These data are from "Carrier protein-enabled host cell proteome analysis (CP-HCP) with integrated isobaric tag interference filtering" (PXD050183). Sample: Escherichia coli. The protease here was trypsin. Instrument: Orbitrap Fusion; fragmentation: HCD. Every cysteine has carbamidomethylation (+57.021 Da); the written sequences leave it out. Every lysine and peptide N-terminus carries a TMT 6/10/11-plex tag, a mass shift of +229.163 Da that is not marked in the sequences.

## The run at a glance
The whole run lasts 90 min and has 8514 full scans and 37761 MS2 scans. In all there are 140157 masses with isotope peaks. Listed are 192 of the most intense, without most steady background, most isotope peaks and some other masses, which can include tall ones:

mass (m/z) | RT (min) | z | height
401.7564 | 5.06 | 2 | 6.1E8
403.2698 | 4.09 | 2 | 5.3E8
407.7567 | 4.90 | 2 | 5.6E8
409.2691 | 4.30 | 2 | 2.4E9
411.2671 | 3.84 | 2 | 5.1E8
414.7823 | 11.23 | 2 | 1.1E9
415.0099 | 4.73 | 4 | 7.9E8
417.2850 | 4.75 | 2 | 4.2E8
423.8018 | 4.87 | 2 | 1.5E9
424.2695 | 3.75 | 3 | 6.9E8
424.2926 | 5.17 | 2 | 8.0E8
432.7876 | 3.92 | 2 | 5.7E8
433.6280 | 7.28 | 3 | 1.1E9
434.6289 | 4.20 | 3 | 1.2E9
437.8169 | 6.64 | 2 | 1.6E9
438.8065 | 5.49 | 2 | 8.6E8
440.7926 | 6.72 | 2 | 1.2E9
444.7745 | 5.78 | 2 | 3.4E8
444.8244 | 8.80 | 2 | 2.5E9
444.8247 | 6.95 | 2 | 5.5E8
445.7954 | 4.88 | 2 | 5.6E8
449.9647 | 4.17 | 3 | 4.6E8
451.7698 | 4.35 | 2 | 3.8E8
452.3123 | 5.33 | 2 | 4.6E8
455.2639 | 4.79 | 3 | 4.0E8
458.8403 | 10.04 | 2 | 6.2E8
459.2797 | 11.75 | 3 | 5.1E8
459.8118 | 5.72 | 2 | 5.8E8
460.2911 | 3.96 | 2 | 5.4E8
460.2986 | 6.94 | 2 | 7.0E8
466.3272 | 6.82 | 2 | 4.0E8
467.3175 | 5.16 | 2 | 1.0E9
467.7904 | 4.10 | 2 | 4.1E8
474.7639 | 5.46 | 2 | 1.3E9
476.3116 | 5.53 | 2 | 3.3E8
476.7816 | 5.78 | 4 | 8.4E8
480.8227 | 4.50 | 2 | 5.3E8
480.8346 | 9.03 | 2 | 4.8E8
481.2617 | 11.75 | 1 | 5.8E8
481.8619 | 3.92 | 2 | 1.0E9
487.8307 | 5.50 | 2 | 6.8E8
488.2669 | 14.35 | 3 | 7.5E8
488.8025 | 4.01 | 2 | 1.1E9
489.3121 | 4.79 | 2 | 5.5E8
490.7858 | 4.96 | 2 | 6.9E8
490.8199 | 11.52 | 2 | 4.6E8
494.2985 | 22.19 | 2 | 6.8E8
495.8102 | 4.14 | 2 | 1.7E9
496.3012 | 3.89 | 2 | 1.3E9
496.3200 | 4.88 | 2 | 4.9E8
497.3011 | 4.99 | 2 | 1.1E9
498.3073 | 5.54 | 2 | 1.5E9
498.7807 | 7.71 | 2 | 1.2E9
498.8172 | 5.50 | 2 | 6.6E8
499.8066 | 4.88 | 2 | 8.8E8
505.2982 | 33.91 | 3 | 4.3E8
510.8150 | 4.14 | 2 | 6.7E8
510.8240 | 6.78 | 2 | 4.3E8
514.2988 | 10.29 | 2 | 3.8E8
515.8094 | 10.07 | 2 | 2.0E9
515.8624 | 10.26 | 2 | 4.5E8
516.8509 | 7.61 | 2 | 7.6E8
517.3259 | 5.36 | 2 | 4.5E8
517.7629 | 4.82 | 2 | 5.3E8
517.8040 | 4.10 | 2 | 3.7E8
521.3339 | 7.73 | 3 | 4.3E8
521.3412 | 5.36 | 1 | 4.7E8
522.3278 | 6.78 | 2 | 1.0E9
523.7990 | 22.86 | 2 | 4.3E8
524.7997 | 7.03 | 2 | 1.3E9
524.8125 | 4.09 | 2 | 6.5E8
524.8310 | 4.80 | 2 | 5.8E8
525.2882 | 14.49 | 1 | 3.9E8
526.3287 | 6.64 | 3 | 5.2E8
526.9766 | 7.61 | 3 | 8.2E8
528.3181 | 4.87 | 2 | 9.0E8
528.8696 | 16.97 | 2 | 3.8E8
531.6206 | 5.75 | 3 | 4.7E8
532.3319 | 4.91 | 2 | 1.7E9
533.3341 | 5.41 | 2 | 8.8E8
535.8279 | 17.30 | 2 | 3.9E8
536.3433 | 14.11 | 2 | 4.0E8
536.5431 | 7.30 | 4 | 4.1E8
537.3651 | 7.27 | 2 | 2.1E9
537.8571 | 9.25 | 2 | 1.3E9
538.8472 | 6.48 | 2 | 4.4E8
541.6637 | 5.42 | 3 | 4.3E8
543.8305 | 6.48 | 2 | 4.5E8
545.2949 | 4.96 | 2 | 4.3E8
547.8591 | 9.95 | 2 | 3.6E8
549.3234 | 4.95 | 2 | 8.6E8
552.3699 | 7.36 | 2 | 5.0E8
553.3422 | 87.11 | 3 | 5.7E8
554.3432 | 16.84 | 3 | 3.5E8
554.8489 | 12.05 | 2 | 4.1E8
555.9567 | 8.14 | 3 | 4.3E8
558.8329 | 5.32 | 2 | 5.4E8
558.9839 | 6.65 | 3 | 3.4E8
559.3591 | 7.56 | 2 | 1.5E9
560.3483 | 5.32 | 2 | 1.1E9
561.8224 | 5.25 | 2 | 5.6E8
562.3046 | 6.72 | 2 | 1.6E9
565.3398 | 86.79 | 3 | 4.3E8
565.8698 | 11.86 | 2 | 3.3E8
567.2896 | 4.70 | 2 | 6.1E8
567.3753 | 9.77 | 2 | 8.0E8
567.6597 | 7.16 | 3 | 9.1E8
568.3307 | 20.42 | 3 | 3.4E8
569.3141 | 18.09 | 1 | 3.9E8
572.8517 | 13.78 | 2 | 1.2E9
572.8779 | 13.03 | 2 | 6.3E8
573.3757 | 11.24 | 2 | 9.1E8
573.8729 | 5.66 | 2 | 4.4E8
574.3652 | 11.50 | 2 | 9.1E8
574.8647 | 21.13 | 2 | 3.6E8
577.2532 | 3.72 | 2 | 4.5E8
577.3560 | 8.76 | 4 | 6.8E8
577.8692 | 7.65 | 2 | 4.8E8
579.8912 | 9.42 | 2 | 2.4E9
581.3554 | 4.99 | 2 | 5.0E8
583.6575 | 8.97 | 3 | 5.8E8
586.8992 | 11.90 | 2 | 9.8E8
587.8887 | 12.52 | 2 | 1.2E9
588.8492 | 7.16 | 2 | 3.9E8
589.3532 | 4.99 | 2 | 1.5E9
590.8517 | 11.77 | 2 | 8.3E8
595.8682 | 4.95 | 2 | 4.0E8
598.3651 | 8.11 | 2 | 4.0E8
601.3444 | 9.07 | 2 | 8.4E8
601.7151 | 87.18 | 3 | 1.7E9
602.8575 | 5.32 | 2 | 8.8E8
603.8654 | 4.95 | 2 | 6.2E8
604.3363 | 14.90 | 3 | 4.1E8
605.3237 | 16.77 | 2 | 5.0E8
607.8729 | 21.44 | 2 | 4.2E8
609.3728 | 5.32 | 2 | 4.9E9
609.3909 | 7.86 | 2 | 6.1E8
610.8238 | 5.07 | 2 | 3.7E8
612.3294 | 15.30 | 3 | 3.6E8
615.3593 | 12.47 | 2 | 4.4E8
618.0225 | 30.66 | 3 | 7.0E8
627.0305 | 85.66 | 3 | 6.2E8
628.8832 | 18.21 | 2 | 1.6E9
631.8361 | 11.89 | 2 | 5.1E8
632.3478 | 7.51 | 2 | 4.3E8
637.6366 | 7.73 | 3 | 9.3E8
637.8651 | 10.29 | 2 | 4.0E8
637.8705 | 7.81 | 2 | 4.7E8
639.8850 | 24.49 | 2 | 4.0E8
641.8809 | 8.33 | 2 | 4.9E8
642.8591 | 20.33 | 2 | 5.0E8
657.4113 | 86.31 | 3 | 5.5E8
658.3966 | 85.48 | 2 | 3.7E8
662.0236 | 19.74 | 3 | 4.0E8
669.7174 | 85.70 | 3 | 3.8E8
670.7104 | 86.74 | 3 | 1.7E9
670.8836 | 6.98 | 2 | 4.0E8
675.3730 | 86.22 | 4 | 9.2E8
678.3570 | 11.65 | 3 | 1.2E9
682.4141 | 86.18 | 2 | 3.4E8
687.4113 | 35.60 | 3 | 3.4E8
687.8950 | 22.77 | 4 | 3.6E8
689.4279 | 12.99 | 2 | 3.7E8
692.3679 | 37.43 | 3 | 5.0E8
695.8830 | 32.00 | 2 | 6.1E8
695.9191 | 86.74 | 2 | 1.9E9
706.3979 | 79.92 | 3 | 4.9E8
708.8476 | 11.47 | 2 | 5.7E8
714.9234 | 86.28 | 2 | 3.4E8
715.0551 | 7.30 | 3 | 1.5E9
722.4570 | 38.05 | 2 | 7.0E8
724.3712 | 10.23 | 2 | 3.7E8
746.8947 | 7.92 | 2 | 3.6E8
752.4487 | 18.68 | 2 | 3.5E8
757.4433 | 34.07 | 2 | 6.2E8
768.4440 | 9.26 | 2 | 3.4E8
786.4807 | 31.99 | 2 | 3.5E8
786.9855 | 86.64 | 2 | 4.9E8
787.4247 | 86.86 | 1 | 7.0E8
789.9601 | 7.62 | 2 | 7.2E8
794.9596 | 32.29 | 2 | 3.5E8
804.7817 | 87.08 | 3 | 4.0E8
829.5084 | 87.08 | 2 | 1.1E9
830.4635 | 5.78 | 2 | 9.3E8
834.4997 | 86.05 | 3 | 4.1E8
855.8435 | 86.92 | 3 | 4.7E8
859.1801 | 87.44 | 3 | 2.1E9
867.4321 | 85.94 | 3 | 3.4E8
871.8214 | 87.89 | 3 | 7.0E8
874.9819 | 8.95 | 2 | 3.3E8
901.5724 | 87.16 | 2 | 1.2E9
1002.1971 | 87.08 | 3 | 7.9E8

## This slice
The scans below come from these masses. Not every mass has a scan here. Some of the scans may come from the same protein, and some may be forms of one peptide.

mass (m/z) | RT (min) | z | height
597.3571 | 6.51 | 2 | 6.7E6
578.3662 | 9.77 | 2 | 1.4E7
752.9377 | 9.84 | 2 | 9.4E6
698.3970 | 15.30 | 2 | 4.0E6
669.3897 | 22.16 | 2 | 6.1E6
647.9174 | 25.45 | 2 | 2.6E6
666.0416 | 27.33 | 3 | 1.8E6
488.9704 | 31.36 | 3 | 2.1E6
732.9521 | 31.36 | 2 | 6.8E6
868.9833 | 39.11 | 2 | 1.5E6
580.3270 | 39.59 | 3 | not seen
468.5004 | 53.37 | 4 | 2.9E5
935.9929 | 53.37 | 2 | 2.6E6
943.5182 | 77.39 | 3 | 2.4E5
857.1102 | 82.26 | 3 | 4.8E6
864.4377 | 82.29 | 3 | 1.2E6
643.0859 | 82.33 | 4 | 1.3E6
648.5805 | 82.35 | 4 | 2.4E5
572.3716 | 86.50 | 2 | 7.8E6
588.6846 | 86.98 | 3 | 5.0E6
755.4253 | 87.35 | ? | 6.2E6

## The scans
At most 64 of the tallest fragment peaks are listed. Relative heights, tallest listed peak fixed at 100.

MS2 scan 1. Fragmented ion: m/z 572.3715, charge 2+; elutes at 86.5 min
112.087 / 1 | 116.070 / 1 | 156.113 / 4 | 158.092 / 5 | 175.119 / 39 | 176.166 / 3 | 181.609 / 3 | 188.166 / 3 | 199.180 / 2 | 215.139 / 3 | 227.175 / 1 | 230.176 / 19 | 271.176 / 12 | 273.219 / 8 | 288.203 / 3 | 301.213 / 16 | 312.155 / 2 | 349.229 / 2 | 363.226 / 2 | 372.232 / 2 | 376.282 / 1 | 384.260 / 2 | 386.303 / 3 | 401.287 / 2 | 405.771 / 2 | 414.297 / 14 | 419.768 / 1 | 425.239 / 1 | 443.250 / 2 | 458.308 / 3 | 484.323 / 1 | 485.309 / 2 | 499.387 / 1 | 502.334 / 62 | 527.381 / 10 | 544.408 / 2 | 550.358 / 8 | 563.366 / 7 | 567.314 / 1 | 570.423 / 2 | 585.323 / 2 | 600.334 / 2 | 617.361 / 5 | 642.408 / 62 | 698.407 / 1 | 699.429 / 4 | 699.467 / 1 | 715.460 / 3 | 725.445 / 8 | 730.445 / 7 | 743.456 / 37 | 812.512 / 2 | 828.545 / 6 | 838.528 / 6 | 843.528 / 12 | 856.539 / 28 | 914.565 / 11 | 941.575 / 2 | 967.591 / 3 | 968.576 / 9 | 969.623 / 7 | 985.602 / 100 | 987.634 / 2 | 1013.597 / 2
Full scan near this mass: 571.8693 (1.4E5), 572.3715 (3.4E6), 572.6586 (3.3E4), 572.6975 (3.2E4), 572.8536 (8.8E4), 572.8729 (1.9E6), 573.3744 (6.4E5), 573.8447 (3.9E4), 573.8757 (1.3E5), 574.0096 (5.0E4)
Match: ALLDTLLR
ID confidence: firm, 99%
Runners-up: none close
From: ATP synthase gamma chain (atpG, P0ABA8)
What each peak is:
* 112.087 = immonium R-NH3
* 158.092 = y1-NH3
* 175.119 = y1
* 199.180 = LL-CO internal
* 215.139 = TL internal
* 227.175 = LL internal
* 271.176 = y2-NH3
* 288.203 = y2
* 384.260 = y3-NH3
* 401.287 = y3
* 443.250 = LLDT internal
* 484.323 = y4-H2O
* 485.309 = y4-NH3
* 502.334 = y4
* 563.366 = prec-H2O(2+)
* 600.334 = y5-NH3
* 617.361 = y5
* 642.408 = b4
* 725.445 = b5-H2O
* 730.445 = y6
* 743.456 = b5
* 838.528 = b6-H2O
* 843.528 = y7
* 856.539 = b6
* 969.623 = b7

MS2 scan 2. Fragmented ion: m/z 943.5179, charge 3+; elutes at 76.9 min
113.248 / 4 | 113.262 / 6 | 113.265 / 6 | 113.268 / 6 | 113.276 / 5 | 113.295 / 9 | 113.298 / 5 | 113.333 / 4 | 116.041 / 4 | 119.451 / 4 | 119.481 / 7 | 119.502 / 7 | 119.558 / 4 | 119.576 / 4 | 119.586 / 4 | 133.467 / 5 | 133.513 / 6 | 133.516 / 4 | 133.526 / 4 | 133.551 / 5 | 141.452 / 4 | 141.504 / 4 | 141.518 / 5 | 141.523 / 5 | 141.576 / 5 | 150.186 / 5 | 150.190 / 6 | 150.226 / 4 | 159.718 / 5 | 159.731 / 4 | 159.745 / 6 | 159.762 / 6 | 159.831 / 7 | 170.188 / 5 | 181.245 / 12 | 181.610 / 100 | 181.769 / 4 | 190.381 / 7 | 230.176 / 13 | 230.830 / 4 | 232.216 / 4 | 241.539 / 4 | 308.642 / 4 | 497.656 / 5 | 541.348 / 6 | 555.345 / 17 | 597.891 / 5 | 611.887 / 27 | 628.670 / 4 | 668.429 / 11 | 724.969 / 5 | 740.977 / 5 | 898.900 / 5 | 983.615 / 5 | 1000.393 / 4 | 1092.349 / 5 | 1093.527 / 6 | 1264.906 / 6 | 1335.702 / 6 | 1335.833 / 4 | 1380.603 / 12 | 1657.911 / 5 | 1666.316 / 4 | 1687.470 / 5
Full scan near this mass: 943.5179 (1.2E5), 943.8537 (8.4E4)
Match: APKPGAELLLGDDESINATMTAR
ID confidence: tentative, 60%
Runners-up: none close
From: S-adenosylmethionine:tRNA ribosyltransferase-isomerase (queA, P0A7G0), if the peptide is right
What each peak is:
* 555.345 = b7(2+)
* 611.887 = b8(2+)
* 668.429 = b9(2+)
* 724.969 = b10(2+)
* 1093.527 = y10
* 1335.833 = b9
* 1380.603 = y13

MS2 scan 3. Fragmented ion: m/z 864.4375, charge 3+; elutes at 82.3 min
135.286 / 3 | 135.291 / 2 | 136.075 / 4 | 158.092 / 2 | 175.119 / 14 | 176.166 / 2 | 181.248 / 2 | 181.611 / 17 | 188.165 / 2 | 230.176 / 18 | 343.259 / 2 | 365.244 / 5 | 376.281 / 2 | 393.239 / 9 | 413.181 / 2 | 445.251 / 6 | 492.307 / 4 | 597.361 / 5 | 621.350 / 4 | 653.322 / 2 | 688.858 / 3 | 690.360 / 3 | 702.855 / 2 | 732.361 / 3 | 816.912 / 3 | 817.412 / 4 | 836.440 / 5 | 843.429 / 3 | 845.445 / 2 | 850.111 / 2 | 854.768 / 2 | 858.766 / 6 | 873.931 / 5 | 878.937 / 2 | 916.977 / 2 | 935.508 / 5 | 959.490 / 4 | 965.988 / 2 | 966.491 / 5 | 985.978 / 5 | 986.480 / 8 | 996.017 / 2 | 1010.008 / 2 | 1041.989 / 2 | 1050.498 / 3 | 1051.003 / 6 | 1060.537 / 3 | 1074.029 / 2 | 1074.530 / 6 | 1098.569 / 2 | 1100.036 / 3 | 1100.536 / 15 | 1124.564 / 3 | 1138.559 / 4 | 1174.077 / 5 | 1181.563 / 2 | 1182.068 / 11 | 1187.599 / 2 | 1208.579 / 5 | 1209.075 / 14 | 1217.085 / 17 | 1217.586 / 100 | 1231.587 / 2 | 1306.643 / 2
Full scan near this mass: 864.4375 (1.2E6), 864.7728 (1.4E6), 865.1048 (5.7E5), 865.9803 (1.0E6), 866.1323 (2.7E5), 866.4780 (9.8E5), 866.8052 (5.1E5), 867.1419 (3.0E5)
Match: YVESQVYQGVVENLASEQAAR, carrying a sodium ion in place of a proton (+21.982 Da) at an undetermined site
ID confidence: good, 90%
Runners-up: none close
From: ATP synthase gamma chain (atpG, P0ABA8)
What each peak is:
* 136.075 = immonium Y
* 158.092 = y1-NH3
* 175.119 = y1
* 365.244 = a1
* 393.239 = b1
* 445.251 = y4
* 492.307 = b2
* 621.350 = b3
* 690.360 = b4-H2O
* 732.361 = y7
* 836.440 = b5
* 845.445 = y8
* 858.766 = prec-NH3(3+)
* 935.508 = b6
* 959.490 = y9
* 985.978 = y18(2+)
* 986.480 = y18(2+) M+1
* 1041.989 = y19-NH3(2+)
* 1050.498 = y19(2+)
* 1051.003 = y19(2+) M+1
* 1098.569 = b7
* 1100.036 = y20(2+)

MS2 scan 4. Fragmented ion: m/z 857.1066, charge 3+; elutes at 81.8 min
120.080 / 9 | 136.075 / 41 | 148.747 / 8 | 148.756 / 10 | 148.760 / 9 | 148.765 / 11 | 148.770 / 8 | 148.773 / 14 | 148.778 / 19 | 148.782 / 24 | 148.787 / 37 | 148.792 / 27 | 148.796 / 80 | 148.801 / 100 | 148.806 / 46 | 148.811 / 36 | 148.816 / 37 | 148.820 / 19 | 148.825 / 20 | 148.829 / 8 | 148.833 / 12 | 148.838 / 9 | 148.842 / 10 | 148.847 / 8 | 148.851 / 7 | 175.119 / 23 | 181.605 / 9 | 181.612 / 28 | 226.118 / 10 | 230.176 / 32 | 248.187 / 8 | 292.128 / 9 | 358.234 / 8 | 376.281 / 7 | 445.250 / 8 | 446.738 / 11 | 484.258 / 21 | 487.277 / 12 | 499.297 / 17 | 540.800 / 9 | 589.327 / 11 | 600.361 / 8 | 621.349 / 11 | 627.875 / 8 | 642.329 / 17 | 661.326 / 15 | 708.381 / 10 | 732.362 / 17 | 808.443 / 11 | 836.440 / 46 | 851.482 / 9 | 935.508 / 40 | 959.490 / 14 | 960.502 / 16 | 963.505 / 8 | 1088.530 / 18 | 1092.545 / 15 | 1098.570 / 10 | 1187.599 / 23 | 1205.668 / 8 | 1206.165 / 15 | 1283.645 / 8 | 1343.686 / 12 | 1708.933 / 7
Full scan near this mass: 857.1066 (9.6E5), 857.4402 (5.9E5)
Against scan 3, this peptide measures about 21.99 Da lighter. Recurring here: scan 3's b3, b5, b6, b7, y1, y4, y7 and y9.
Match: YVESQVYQGVVENLASEQAAR
ID confidence: good, 90%
Runners-up: none close
From: ATP synthase gamma chain (atpG, P0ABA8)
What each peak is:
* 136.075 = immonium Y
* 175.119 = y1
* 445.250 = y4
* 621.349 = b3
* 661.326 = y6
* 708.381 = b4
* 732.362 = y7
* 808.443 = a5
* 836.440 = b5
* 935.508 = b6
* 959.490 = y9
* 960.502 = y9 M+1
* 1088.530 = y10
* 1098.570 = b7
* 1187.599 = y11
* 1283.645 = b9
* 1343.686 = y13

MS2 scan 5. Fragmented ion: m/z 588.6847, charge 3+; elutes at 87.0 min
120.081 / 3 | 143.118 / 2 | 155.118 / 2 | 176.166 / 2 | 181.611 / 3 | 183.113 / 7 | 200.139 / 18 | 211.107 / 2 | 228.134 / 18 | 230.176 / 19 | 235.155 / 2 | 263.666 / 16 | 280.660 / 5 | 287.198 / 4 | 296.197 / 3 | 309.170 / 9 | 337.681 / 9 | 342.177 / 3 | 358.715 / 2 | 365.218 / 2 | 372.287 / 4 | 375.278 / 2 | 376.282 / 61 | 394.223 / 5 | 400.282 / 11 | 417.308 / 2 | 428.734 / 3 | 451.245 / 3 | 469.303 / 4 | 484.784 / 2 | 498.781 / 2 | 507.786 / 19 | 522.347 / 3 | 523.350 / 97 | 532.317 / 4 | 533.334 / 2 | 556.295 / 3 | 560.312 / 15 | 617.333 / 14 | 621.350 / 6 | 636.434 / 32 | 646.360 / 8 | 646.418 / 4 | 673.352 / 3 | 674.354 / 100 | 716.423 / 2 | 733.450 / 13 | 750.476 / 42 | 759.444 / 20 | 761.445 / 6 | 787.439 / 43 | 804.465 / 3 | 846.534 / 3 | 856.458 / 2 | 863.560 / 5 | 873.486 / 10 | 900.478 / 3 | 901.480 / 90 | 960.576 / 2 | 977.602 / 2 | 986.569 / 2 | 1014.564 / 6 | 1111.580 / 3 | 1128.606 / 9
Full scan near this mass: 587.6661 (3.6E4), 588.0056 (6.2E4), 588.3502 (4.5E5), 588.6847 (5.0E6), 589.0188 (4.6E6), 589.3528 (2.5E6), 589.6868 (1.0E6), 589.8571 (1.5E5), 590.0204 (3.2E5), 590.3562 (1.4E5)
Match: GLCGGLNINLFK
ID confidence: firm, 99%
Runners-up: none close
From: ATP synthase gamma chain (atpG, P0ABA8)
What each peak is:
* 120.081 = immonium F
* 200.139 = LN-CO internal
* 228.134 = LN internal
* 287.198 = b1
* 342.177 = NIN internal
* 372.287 = a2
* 376.282 = y1
* 400.282 = b2
* 523.350 = y2
* 532.317 = a3
* 560.312 = b3
* 617.333 = b4
* 636.434 = y3
* 646.360 = a5
* 674.354 = b5
* 733.450 = y4-NH3
* 750.476 = y4
* 759.444 = a6
* 787.439 = b6
* 846.534 = y5-NH3
* 863.560 = y5
* 873.486 = a7
* 901.480 = b7
* 960.576 = y6-NH3
* 977.602 = y6
* 986.569 = a8
* 1014.564 = b8
* 1111.580 = b9-NH3
* 1128.606 = b9

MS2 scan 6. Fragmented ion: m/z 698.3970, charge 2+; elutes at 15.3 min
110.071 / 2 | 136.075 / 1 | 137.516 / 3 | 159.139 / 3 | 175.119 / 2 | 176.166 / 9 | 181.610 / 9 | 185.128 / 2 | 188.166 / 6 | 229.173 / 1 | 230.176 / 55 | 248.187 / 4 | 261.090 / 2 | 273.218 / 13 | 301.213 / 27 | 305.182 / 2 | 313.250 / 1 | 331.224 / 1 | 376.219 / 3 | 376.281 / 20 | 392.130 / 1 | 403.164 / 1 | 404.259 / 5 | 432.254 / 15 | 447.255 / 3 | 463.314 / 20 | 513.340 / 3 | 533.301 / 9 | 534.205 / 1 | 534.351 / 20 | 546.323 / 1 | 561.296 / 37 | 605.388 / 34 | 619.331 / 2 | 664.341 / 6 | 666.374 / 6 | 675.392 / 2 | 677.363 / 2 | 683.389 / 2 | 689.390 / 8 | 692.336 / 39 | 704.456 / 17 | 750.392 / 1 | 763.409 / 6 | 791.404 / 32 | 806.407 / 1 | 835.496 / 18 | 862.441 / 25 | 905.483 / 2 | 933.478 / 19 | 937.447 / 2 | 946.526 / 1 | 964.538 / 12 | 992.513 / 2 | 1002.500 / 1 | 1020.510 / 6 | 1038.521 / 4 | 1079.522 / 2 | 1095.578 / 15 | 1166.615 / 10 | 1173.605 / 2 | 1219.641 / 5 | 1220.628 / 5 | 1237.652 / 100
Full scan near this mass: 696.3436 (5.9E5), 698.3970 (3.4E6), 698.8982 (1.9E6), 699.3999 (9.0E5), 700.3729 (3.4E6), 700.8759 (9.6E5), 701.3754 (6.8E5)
Match: AMEMVAASK
ID confidence: firm, 99%
Runners-up: none close
From: ATP synthase gamma chain (atpG, P0ABA8)
What each peak is:
* 261.090 = ME internal
* 273.218 = a1
* 301.213 = b1
* 376.281 = y1
* 404.259 = a2
* 432.254 = b2
* 463.314 = y2
* 533.301 = a3
* 534.351 = y3
* 561.296 = b3
* 605.388 = y4
* 664.341 = a4
* 689.390 = prec-H2O(2+)
* 692.336 = b4
* 704.456 = y5
* 763.409 = a5
* 791.404 = b5
* 835.496 = y6
* 862.441 = b6
* 905.483 = a7
* 933.478 = b7
* 946.526 = y7-H2O
* 964.538 = y7
* 992.513 = a8
* 1002.500 = b8-H2O
* 1020.510 = b8
* 1095.578 = y8

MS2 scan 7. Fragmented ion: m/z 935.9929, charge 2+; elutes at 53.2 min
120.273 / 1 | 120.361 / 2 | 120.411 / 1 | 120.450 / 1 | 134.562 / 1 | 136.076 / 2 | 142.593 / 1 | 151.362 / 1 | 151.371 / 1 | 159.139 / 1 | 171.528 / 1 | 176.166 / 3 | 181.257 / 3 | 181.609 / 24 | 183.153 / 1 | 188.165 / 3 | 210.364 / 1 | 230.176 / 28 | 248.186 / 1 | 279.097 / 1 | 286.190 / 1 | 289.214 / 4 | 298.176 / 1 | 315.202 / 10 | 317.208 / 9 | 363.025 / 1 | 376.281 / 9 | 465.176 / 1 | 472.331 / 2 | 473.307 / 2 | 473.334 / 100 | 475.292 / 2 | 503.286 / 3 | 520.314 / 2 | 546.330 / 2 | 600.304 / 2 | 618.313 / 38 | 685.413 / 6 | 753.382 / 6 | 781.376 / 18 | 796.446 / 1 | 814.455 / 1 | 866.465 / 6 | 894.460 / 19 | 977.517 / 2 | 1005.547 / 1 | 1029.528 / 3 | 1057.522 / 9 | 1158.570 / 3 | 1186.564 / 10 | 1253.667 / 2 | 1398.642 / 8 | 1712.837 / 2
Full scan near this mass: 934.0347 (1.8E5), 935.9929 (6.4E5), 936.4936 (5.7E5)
Match: SWDYLYEPDPK
ID confidence: firm, 99%
Runners-up: none close
From: ATP synthase gamma chain (atpG, P0ABA8)
What each peak is:
* 136.076 = immonium Y
* 279.097 = DY internal
* 289.214 = a1
* 317.208 = b1
* 376.281 = y1
* 465.176 = WDY internal
* 473.334 = y2
* 475.292 = a2
* 503.286 = b2
* 600.304 = b3-H2O
* 618.313 = b3
* 685.413 = y4
* 753.382 = a4
* 781.376 = b4
* 796.446 = y5-H2O
* 814.455 = y5
* 866.465 = a5
* 894.460 = b5
* 977.517 = y6
* 1029.528 = a6
* 1057.522 = b6
* 1158.570 = a7
* 1186.564 = b7
* 1253.667 = y8
* 1398.642 = b9

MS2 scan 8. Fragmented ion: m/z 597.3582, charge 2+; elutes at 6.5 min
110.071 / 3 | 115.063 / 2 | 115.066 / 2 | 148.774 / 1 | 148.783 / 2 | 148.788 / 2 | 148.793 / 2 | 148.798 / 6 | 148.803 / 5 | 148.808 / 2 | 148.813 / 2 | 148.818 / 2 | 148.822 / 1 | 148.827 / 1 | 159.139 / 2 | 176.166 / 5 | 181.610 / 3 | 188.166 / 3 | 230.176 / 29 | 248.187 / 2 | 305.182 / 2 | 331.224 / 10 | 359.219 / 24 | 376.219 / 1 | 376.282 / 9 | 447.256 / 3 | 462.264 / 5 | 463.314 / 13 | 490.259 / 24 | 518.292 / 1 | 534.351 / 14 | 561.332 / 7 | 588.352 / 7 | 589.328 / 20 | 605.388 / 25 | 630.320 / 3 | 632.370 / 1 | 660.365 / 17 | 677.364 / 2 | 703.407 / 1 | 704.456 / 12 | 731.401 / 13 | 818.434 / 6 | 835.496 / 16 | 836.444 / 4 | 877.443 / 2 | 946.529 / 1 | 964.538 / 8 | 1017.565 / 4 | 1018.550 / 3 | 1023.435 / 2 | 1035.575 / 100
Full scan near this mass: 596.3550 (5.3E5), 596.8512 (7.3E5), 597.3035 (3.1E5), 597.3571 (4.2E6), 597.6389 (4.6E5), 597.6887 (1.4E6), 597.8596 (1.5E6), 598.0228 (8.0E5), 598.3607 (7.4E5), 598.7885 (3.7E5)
Against scan 6, this peptide measures about 202.08 Da lighter. Shared peaks include scan 6's y1, y2, y3, y4, y5 and y6. Shifted by that mass: that scan's b3 to 359.219 (b1 here), b4 to 490.259 (b2 here), b5 to 589.328 (b3 here), b6 to 660.365 (b4 here), b7 to 731.401 (b5 here).
Match: EMVAASK
ID confidence: firm, 99%
Runners-up: none close
From: ATP synthase gamma chain (atpG, P0ABA8)
What each peak is:
* 331.224 = a1
* 359.219 = b1
* 376.282 = y1
* 462.264 = a2
* 463.314 = y2
* 490.259 = b2
* 534.351 = y3
* 561.332 = a3
* 588.352 = prec-H2O(2+)
* 589.328 = b3
* 605.388 = y4
* 632.370 = a4
* 660.365 = b4
* 703.407 = a5
* 704.456 = y5
* 731.401 = b5
* 818.434 = b6
* 835.496 = y6

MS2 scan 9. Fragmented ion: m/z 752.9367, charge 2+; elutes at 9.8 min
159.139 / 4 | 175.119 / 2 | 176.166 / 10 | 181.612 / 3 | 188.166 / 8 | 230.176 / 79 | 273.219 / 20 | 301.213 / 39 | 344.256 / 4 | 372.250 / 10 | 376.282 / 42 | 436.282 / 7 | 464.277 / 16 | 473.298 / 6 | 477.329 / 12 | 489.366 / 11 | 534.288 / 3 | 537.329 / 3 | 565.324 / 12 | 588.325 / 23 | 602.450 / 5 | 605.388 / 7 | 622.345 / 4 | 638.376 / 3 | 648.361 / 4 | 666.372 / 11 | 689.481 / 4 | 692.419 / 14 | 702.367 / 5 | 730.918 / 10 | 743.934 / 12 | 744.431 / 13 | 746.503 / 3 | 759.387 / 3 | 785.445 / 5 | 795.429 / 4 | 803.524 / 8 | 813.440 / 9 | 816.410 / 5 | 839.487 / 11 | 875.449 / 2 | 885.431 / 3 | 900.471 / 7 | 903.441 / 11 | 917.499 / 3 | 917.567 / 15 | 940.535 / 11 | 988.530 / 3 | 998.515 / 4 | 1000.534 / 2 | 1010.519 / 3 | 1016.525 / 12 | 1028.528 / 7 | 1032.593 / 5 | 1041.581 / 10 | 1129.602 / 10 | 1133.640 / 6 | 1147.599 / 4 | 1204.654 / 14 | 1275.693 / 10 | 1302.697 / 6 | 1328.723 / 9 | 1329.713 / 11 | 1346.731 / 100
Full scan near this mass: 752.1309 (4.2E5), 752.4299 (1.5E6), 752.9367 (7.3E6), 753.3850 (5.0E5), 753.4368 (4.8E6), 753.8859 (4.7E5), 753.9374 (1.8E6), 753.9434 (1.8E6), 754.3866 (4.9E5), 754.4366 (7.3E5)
Match: AATDNGGSLIK
ID confidence: good, 90%
Runners-up: none close
From: ATP synthase gamma chain (atpG, P0ABA8)
What each peak is:
* 273.219 = a1
* 301.213 = b1
* 344.256 = a2
* 372.250 = b2
* 376.282 = y1
* 473.298 = b3
* 489.366 = y2
* 588.325 = b4
* 602.450 = y3
* 689.481 = y4
* 702.367 = b5
* 743.934 = prec-H2O(2+)
* 744.431 = prec-NH3(2+)
* 746.503 = y5
* 759.387 = b6
* 803.524 = y6
* 816.410 = b7
* 875.449 = a8
* 885.431 = b8-H2O
* 903.441 = b8
* 917.567 = y7
* 988.530 = a9
* 998.515 = b9-H2O
* 1016.525 = b9
* 1032.593 = y8
* 1129.602 = b10
* 1133.640 = y9

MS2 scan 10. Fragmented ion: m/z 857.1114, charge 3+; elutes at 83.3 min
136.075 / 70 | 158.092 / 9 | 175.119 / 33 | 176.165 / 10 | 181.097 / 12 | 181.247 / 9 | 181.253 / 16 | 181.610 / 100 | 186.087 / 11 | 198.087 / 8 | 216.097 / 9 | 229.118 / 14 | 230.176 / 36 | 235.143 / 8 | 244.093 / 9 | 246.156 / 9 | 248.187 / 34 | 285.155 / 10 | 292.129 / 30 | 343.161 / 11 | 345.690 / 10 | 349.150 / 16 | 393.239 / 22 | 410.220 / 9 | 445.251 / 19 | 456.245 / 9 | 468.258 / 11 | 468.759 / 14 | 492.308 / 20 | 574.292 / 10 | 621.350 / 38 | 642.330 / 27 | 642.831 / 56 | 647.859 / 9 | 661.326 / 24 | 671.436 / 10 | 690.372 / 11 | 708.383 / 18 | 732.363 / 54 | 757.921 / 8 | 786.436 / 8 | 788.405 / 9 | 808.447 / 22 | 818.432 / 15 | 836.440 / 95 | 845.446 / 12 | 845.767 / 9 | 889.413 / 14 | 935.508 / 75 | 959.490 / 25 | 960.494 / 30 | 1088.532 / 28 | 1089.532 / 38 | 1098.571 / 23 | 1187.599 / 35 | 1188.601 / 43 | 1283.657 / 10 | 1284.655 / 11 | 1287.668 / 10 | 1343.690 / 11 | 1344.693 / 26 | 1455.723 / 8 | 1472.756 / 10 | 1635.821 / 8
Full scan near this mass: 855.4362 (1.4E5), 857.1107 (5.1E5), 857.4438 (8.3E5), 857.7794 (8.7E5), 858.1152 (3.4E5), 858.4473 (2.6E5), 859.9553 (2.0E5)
Same precursor as scan 4, but 2 min later. The peaks in common include that scan's y1, y4, y6, y7, y9, y10, y11 and y13.
Match: YVESQVYQGVVENLASEQAAR
ID confidence: firm, 99%
Runners-up: none close
From: ATP synthase gamma chain (atpG, P0ABA8)
What each peak is:
* 136.075 = immonium Y
* 158.092 = y1-NH3
* 175.119 = y1
* 186.087 = QG internal
* 198.087 = SQ-H2O internal
* 216.097 = SQ internal
* 229.118 = VE internal
* 244.093 = EN internal
* 246.156 = y2
* 285.155 = QGV internal
* 292.129 = YQ internal
* 343.161 = VEN internal
* 349.150 = YQG internal
* 393.239 = b1
* 445.251 = y4
* 456.245 = VENL internal
* 492.308 = b2
* 574.292 = y5
* 621.350 = b3
* 661.326 = y6
* 690.372 = b4-H2O
* 708.383 = b4
* 732.363 = y7
* 818.432 = b5-H2O
* 836.440 = b5
* 845.446 = y8
* 935.508 = b6
* 959.490 = y9
* 960.494 = y9 M+1
* 1088.532 = y10
* 1098.571 = b7
* 1187.599 = y11
* 1188.601 = y11 M+1
* 1283.657 = b9
* 1284.655 = b9 M+1
* 1343.690 = y13

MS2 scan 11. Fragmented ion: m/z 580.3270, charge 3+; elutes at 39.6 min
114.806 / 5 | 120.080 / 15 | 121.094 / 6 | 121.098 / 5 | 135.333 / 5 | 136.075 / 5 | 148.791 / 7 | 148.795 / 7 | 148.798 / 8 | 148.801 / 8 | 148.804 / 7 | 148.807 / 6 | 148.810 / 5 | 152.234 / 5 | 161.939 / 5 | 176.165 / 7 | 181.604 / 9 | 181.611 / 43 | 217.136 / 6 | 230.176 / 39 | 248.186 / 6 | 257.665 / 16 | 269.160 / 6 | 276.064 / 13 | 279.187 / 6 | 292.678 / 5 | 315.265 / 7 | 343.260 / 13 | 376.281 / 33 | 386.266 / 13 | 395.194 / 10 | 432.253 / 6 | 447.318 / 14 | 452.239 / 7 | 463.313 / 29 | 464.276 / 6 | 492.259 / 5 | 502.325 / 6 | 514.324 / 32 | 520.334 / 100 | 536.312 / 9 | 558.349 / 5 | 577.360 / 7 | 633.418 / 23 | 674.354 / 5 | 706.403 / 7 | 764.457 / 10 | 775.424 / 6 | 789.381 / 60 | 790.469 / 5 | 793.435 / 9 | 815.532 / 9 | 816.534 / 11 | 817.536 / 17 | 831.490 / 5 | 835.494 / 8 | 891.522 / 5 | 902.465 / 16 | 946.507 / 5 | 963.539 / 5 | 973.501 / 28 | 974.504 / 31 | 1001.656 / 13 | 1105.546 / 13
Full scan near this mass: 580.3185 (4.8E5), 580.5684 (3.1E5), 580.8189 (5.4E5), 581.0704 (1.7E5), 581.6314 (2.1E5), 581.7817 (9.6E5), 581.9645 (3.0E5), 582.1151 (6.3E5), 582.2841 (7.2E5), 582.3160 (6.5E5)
Match: GVQCDLAMIGSK at M+2
ID confidence: firm, 99%
Runners-up: none close
From: ATP synthase gamma chain (atpG, P0ABA8)
What each peak is:
* 276.064 = CD internal
* 376.281 = y1
* 386.266 = b2
* 463.313 = y2
* 502.325 = y3-H2O
* 514.324 = b3
* 520.334 = y3
* 633.418 = y4
* 674.354 = b4
* 764.457 = y5
* 789.381 = b5
* 835.494 = y6
* 902.465 = b6
* 973.501 = b7
* 974.504 = b7 M+1

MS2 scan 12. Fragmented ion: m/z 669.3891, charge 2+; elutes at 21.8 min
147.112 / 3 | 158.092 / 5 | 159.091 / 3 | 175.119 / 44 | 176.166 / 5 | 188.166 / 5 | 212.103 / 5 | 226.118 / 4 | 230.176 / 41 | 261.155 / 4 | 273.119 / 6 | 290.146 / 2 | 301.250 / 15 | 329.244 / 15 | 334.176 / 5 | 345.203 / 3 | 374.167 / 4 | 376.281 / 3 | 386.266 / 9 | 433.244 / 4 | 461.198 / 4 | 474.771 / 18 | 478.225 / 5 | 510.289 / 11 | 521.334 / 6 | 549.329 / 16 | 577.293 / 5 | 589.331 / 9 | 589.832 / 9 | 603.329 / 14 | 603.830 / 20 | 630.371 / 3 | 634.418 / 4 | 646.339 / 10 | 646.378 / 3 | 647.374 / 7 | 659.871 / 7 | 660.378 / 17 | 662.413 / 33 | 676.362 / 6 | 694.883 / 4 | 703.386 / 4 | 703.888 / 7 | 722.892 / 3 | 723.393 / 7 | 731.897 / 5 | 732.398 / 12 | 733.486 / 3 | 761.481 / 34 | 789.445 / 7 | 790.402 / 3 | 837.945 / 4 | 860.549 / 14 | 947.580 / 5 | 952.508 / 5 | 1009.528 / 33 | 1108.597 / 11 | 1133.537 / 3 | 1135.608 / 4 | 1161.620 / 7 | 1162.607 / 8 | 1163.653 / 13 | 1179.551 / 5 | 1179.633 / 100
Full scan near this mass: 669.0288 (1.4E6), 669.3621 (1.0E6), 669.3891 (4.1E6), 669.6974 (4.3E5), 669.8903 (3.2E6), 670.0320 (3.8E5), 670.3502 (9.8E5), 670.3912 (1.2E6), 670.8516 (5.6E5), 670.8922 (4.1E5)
Match: VGYLVVSTDR
ID confidence: firm, 99%
Runners-up: none close
From: ATP synthase gamma chain (atpG, P0ABA8)
What each peak is:
* 158.092 = y1-NH3
* 175.119 = y1
* 273.119 = y2-NH3
* 290.146 = y2
* 301.250 = a1
* 329.244 = b1
* 334.176 = GYL internal
* 374.167 = y3-NH3
* 386.266 = b2
* 433.244 = GYLV internal
* 461.198 = y4-NH3
* 478.225 = y4
* 521.334 = a3
* 549.329 = b3
* 577.293 = y5
* 660.378 = prec-H2O(2+)
* 662.413 = b4
* 676.362 = y6
* 733.486 = a5
* 761.481 = b5
* 789.445 = y7
* 860.549 = b6
* 947.580 = b7
* 952.508 = y8
* 1009.528 = y9
* 1163.653 = b9

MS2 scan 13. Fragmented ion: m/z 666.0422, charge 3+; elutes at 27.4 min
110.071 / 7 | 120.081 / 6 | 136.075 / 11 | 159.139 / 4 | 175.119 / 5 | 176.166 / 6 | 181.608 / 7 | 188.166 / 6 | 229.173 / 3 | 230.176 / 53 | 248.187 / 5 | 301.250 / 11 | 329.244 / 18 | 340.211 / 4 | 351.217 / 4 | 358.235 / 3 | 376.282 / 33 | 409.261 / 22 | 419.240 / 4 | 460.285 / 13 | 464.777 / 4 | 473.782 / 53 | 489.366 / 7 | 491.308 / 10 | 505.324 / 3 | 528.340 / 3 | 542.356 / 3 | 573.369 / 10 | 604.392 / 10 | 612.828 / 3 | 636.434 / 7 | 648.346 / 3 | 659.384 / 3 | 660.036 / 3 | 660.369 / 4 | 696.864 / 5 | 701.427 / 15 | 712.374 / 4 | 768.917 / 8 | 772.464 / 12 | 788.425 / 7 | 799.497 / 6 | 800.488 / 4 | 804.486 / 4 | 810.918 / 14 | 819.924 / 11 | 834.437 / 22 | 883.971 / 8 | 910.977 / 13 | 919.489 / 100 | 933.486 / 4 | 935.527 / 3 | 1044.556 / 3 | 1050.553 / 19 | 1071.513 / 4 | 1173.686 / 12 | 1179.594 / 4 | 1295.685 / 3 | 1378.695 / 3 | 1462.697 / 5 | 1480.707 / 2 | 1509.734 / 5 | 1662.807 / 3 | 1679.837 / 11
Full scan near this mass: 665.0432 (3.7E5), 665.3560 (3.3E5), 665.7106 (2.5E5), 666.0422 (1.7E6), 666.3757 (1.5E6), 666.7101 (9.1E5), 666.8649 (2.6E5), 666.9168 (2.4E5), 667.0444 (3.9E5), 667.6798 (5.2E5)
Match: VMLQAYDEGRLDK
ID confidence: firm, 99%
Runners-up: none close
From: ATP synthase gamma chain (atpG, P0ABA8)
What each peak is:
* 136.075 = immonium Y
* 301.250 = a1
* 329.244 = b1
* 376.282 = y1
* 409.261 = y5(2+)
* 460.285 = b2
* 464.777 = y6-H2O(2+)
* 473.782 = y6(2+)
* 491.308 = y2
* 573.369 = b3
* 604.392 = y3
* 612.828 = y8(2+)
* 648.346 = y9(2+)
* 660.036 = prec-H2O(3+)
* 660.369 = prec-NH3(3+)
* 696.864 = b10(2+)
* 701.427 = b4
* 712.374 = y10(2+)
* 768.917 = y11(2+)
* 772.464 = b5
* 799.497 = y5-H2O
* 800.488 = y5-NH3
* 810.918 = b12(2+)
* 834.437 = y12(2+)
* 935.527 = b6
* 1044.556 = y7-NH3
* 1050.553 = b7
* 1179.594 = b8
* 1295.685 = y9

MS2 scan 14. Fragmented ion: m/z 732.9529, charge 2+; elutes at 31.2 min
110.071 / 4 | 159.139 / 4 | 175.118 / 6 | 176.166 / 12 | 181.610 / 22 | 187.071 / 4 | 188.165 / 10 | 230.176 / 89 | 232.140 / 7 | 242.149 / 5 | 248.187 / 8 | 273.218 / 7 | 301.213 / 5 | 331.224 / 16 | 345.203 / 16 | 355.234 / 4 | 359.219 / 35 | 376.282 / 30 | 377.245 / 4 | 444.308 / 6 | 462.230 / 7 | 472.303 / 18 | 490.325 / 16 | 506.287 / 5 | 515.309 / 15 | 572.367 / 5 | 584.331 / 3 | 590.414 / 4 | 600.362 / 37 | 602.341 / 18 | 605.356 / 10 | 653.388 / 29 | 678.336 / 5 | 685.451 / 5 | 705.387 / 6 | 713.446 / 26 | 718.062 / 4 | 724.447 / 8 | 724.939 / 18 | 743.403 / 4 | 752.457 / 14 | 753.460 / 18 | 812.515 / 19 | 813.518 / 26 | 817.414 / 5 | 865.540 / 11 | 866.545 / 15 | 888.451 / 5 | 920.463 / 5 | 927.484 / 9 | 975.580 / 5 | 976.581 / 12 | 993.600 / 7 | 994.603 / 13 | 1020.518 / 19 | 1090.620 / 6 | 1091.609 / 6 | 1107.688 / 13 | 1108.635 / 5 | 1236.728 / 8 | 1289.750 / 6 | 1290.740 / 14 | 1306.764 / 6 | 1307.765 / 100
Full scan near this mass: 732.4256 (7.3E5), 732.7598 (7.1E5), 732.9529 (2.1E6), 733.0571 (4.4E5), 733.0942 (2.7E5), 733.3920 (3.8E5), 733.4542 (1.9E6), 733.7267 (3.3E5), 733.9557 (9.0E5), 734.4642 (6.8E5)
Match: ELQLVYNK
ID confidence: firm, 99%
Runners-up: none close
From: ATP synthase gamma chain (atpG, P0ABA8)
What each peak is:
* 331.224 = a1
* 359.219 = b1
* 376.282 = y1
* 444.308 = a2
* 472.303 = b2
* 490.325 = y2
* 572.367 = a3
* 600.362 = b3
* 653.388 = y3
* 685.451 = a4
* 713.446 = b4
* 752.457 = y4
* 812.515 = b5
* 865.540 = y5
* 975.580 = b6
* 976.581 = y6-NH3
* 993.600 = y6

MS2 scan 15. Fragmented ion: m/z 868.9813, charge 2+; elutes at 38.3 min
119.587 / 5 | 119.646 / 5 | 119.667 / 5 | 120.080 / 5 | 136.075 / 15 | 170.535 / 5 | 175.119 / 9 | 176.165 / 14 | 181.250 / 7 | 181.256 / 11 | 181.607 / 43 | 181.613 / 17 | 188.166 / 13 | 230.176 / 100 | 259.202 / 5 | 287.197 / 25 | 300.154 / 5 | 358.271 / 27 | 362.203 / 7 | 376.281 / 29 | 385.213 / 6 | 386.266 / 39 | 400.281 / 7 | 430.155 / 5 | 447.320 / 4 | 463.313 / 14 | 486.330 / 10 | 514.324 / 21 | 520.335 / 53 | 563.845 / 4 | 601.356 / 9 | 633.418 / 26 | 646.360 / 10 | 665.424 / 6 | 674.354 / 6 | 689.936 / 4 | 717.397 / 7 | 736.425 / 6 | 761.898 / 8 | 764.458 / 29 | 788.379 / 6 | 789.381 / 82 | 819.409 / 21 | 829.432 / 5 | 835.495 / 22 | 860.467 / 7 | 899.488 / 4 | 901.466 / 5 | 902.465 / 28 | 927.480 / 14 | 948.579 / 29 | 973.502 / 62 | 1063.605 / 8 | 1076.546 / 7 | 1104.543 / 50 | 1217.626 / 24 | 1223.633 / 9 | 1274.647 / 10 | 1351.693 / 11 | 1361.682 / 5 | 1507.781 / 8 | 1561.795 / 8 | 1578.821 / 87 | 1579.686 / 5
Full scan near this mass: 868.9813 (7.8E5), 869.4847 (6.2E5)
Match: GVQCDLAMIGSK
ID confidence: firm, 99%
Runners-up: none close
From: ATP synthase gamma chain (atpG, P0ABA8)
What each peak is:
* 259.202 = a1
* 287.197 = b1
* 358.271 = a2
* 376.281 = y1
* 386.266 = b2
* 463.313 = y2
* 486.330 = a3
* 514.324 = b3
* 520.335 = y3
* 633.418 = y4
* 646.360 = a4
* 674.354 = b4
* 764.458 = y5
* 789.381 = b5
* 835.495 = y6
* 860.467 = prec-NH3(2+)
* 902.465 = b6
* 948.579 = y7
* 973.502 = b7
* 1063.605 = y8
* 1076.546 = a8
* 1104.543 = b8
* 1217.626 = b9
* 1223.633 = y9
* 1274.647 = b10
* 1351.693 = y10
* 1361.682 = b11

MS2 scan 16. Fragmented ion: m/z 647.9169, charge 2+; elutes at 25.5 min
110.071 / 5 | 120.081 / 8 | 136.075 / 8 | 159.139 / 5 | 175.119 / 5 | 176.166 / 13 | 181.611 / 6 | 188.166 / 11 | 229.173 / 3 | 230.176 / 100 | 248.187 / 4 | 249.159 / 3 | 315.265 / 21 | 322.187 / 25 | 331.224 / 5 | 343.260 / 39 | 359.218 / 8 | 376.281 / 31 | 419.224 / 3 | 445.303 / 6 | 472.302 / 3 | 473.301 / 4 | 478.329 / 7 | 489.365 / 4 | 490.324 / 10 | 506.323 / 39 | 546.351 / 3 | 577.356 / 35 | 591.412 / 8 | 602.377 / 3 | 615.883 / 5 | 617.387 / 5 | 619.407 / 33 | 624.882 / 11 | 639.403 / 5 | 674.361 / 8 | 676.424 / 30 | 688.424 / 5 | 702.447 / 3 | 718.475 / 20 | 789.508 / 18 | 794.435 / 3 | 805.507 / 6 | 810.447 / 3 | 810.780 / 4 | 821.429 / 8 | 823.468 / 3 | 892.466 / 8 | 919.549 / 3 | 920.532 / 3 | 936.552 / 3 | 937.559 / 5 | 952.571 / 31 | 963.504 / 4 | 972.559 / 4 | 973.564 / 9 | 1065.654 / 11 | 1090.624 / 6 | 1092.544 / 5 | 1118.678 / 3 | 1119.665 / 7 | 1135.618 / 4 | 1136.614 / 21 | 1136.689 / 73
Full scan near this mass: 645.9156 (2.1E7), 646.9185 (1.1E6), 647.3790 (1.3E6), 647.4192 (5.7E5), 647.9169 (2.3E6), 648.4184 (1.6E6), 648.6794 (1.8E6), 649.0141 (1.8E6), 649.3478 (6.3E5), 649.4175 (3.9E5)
Match: LYIVSNK
ID confidence: firm, 99%
Runners-up: none close
From: ATP synthase gamma chain (atpG, P0ABA8)
What each peak is:
* 136.075 = immonium Y
* 315.265 = a1
* 343.260 = b1
* 376.281 = y1
* 473.301 = y2-NH3
* 478.329 = a2
* 490.324 = y2
* 506.323 = b2
* 577.356 = y3
* 591.412 = a3
* 619.407 = b3
* 639.403 = prec-NH3(2+)
* 676.424 = y4
* 718.475 = b4
* 789.508 = y5
* 805.507 = b5
* 919.549 = b6
* 952.571 = y6

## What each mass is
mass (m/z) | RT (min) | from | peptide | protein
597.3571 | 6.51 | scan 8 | EMVAASK | atpG
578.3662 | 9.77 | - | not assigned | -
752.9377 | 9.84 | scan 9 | AATDNGGSLIK | atpG
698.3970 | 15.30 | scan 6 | AMEMVAASK | atpG
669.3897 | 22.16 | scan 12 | VGYLVVSTDR | atpG
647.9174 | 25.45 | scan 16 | LYIVSNK | atpG
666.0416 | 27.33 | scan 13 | VMLQAYDEGRLDK | atpG
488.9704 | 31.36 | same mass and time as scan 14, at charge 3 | ELQLVYNK | atpG
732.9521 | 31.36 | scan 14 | ELQLVYNK | atpG
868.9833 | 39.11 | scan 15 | GVQCDLAMIGSK | atpG
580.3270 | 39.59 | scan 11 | GVQCDLAMIGSK at M+2 | atpG
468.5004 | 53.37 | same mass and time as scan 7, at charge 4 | SWDYLYEPDPK | atpG
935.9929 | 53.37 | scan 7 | SWDYLYEPDPK | atpG
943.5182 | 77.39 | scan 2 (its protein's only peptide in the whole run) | APKPGAELLLGDDESINATMTAR (uncertain) | queA, if the peptide is right (rests on one peptide)
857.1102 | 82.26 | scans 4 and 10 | YVESQVYQGVVENLASEQAAR | atpG
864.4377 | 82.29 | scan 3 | YVESQVYQGVVENLASEQAAR with a sodium ion in place of a proton (+21.982 Da) (unlocalised) | atpG
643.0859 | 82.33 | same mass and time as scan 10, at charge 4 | YVESQVYQGVVENLASEQAAR | atpG
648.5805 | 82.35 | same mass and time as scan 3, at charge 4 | YVESQVYQGVVENLASEQAAR and a sodium ion in place of a proton (+21.982 Da), position not fixed by the fragments | atpG
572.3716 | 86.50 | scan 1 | ALLDTLLR | atpG
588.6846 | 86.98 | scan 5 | GLCGGLNINLFK | atpG
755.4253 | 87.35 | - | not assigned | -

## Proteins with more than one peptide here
- Scans 1, 3, 4, 5, 6, 7, 8, 9, 10, 11, 12, 13, 14, 15 and 16: 12 peptides of ATP synthase gamma chain (atpG, P0ABA8). These scans cover residues 23-31, 76-97, 110-121, 155-174, 203-221, 223-243 and 249-267 of its 287 residues.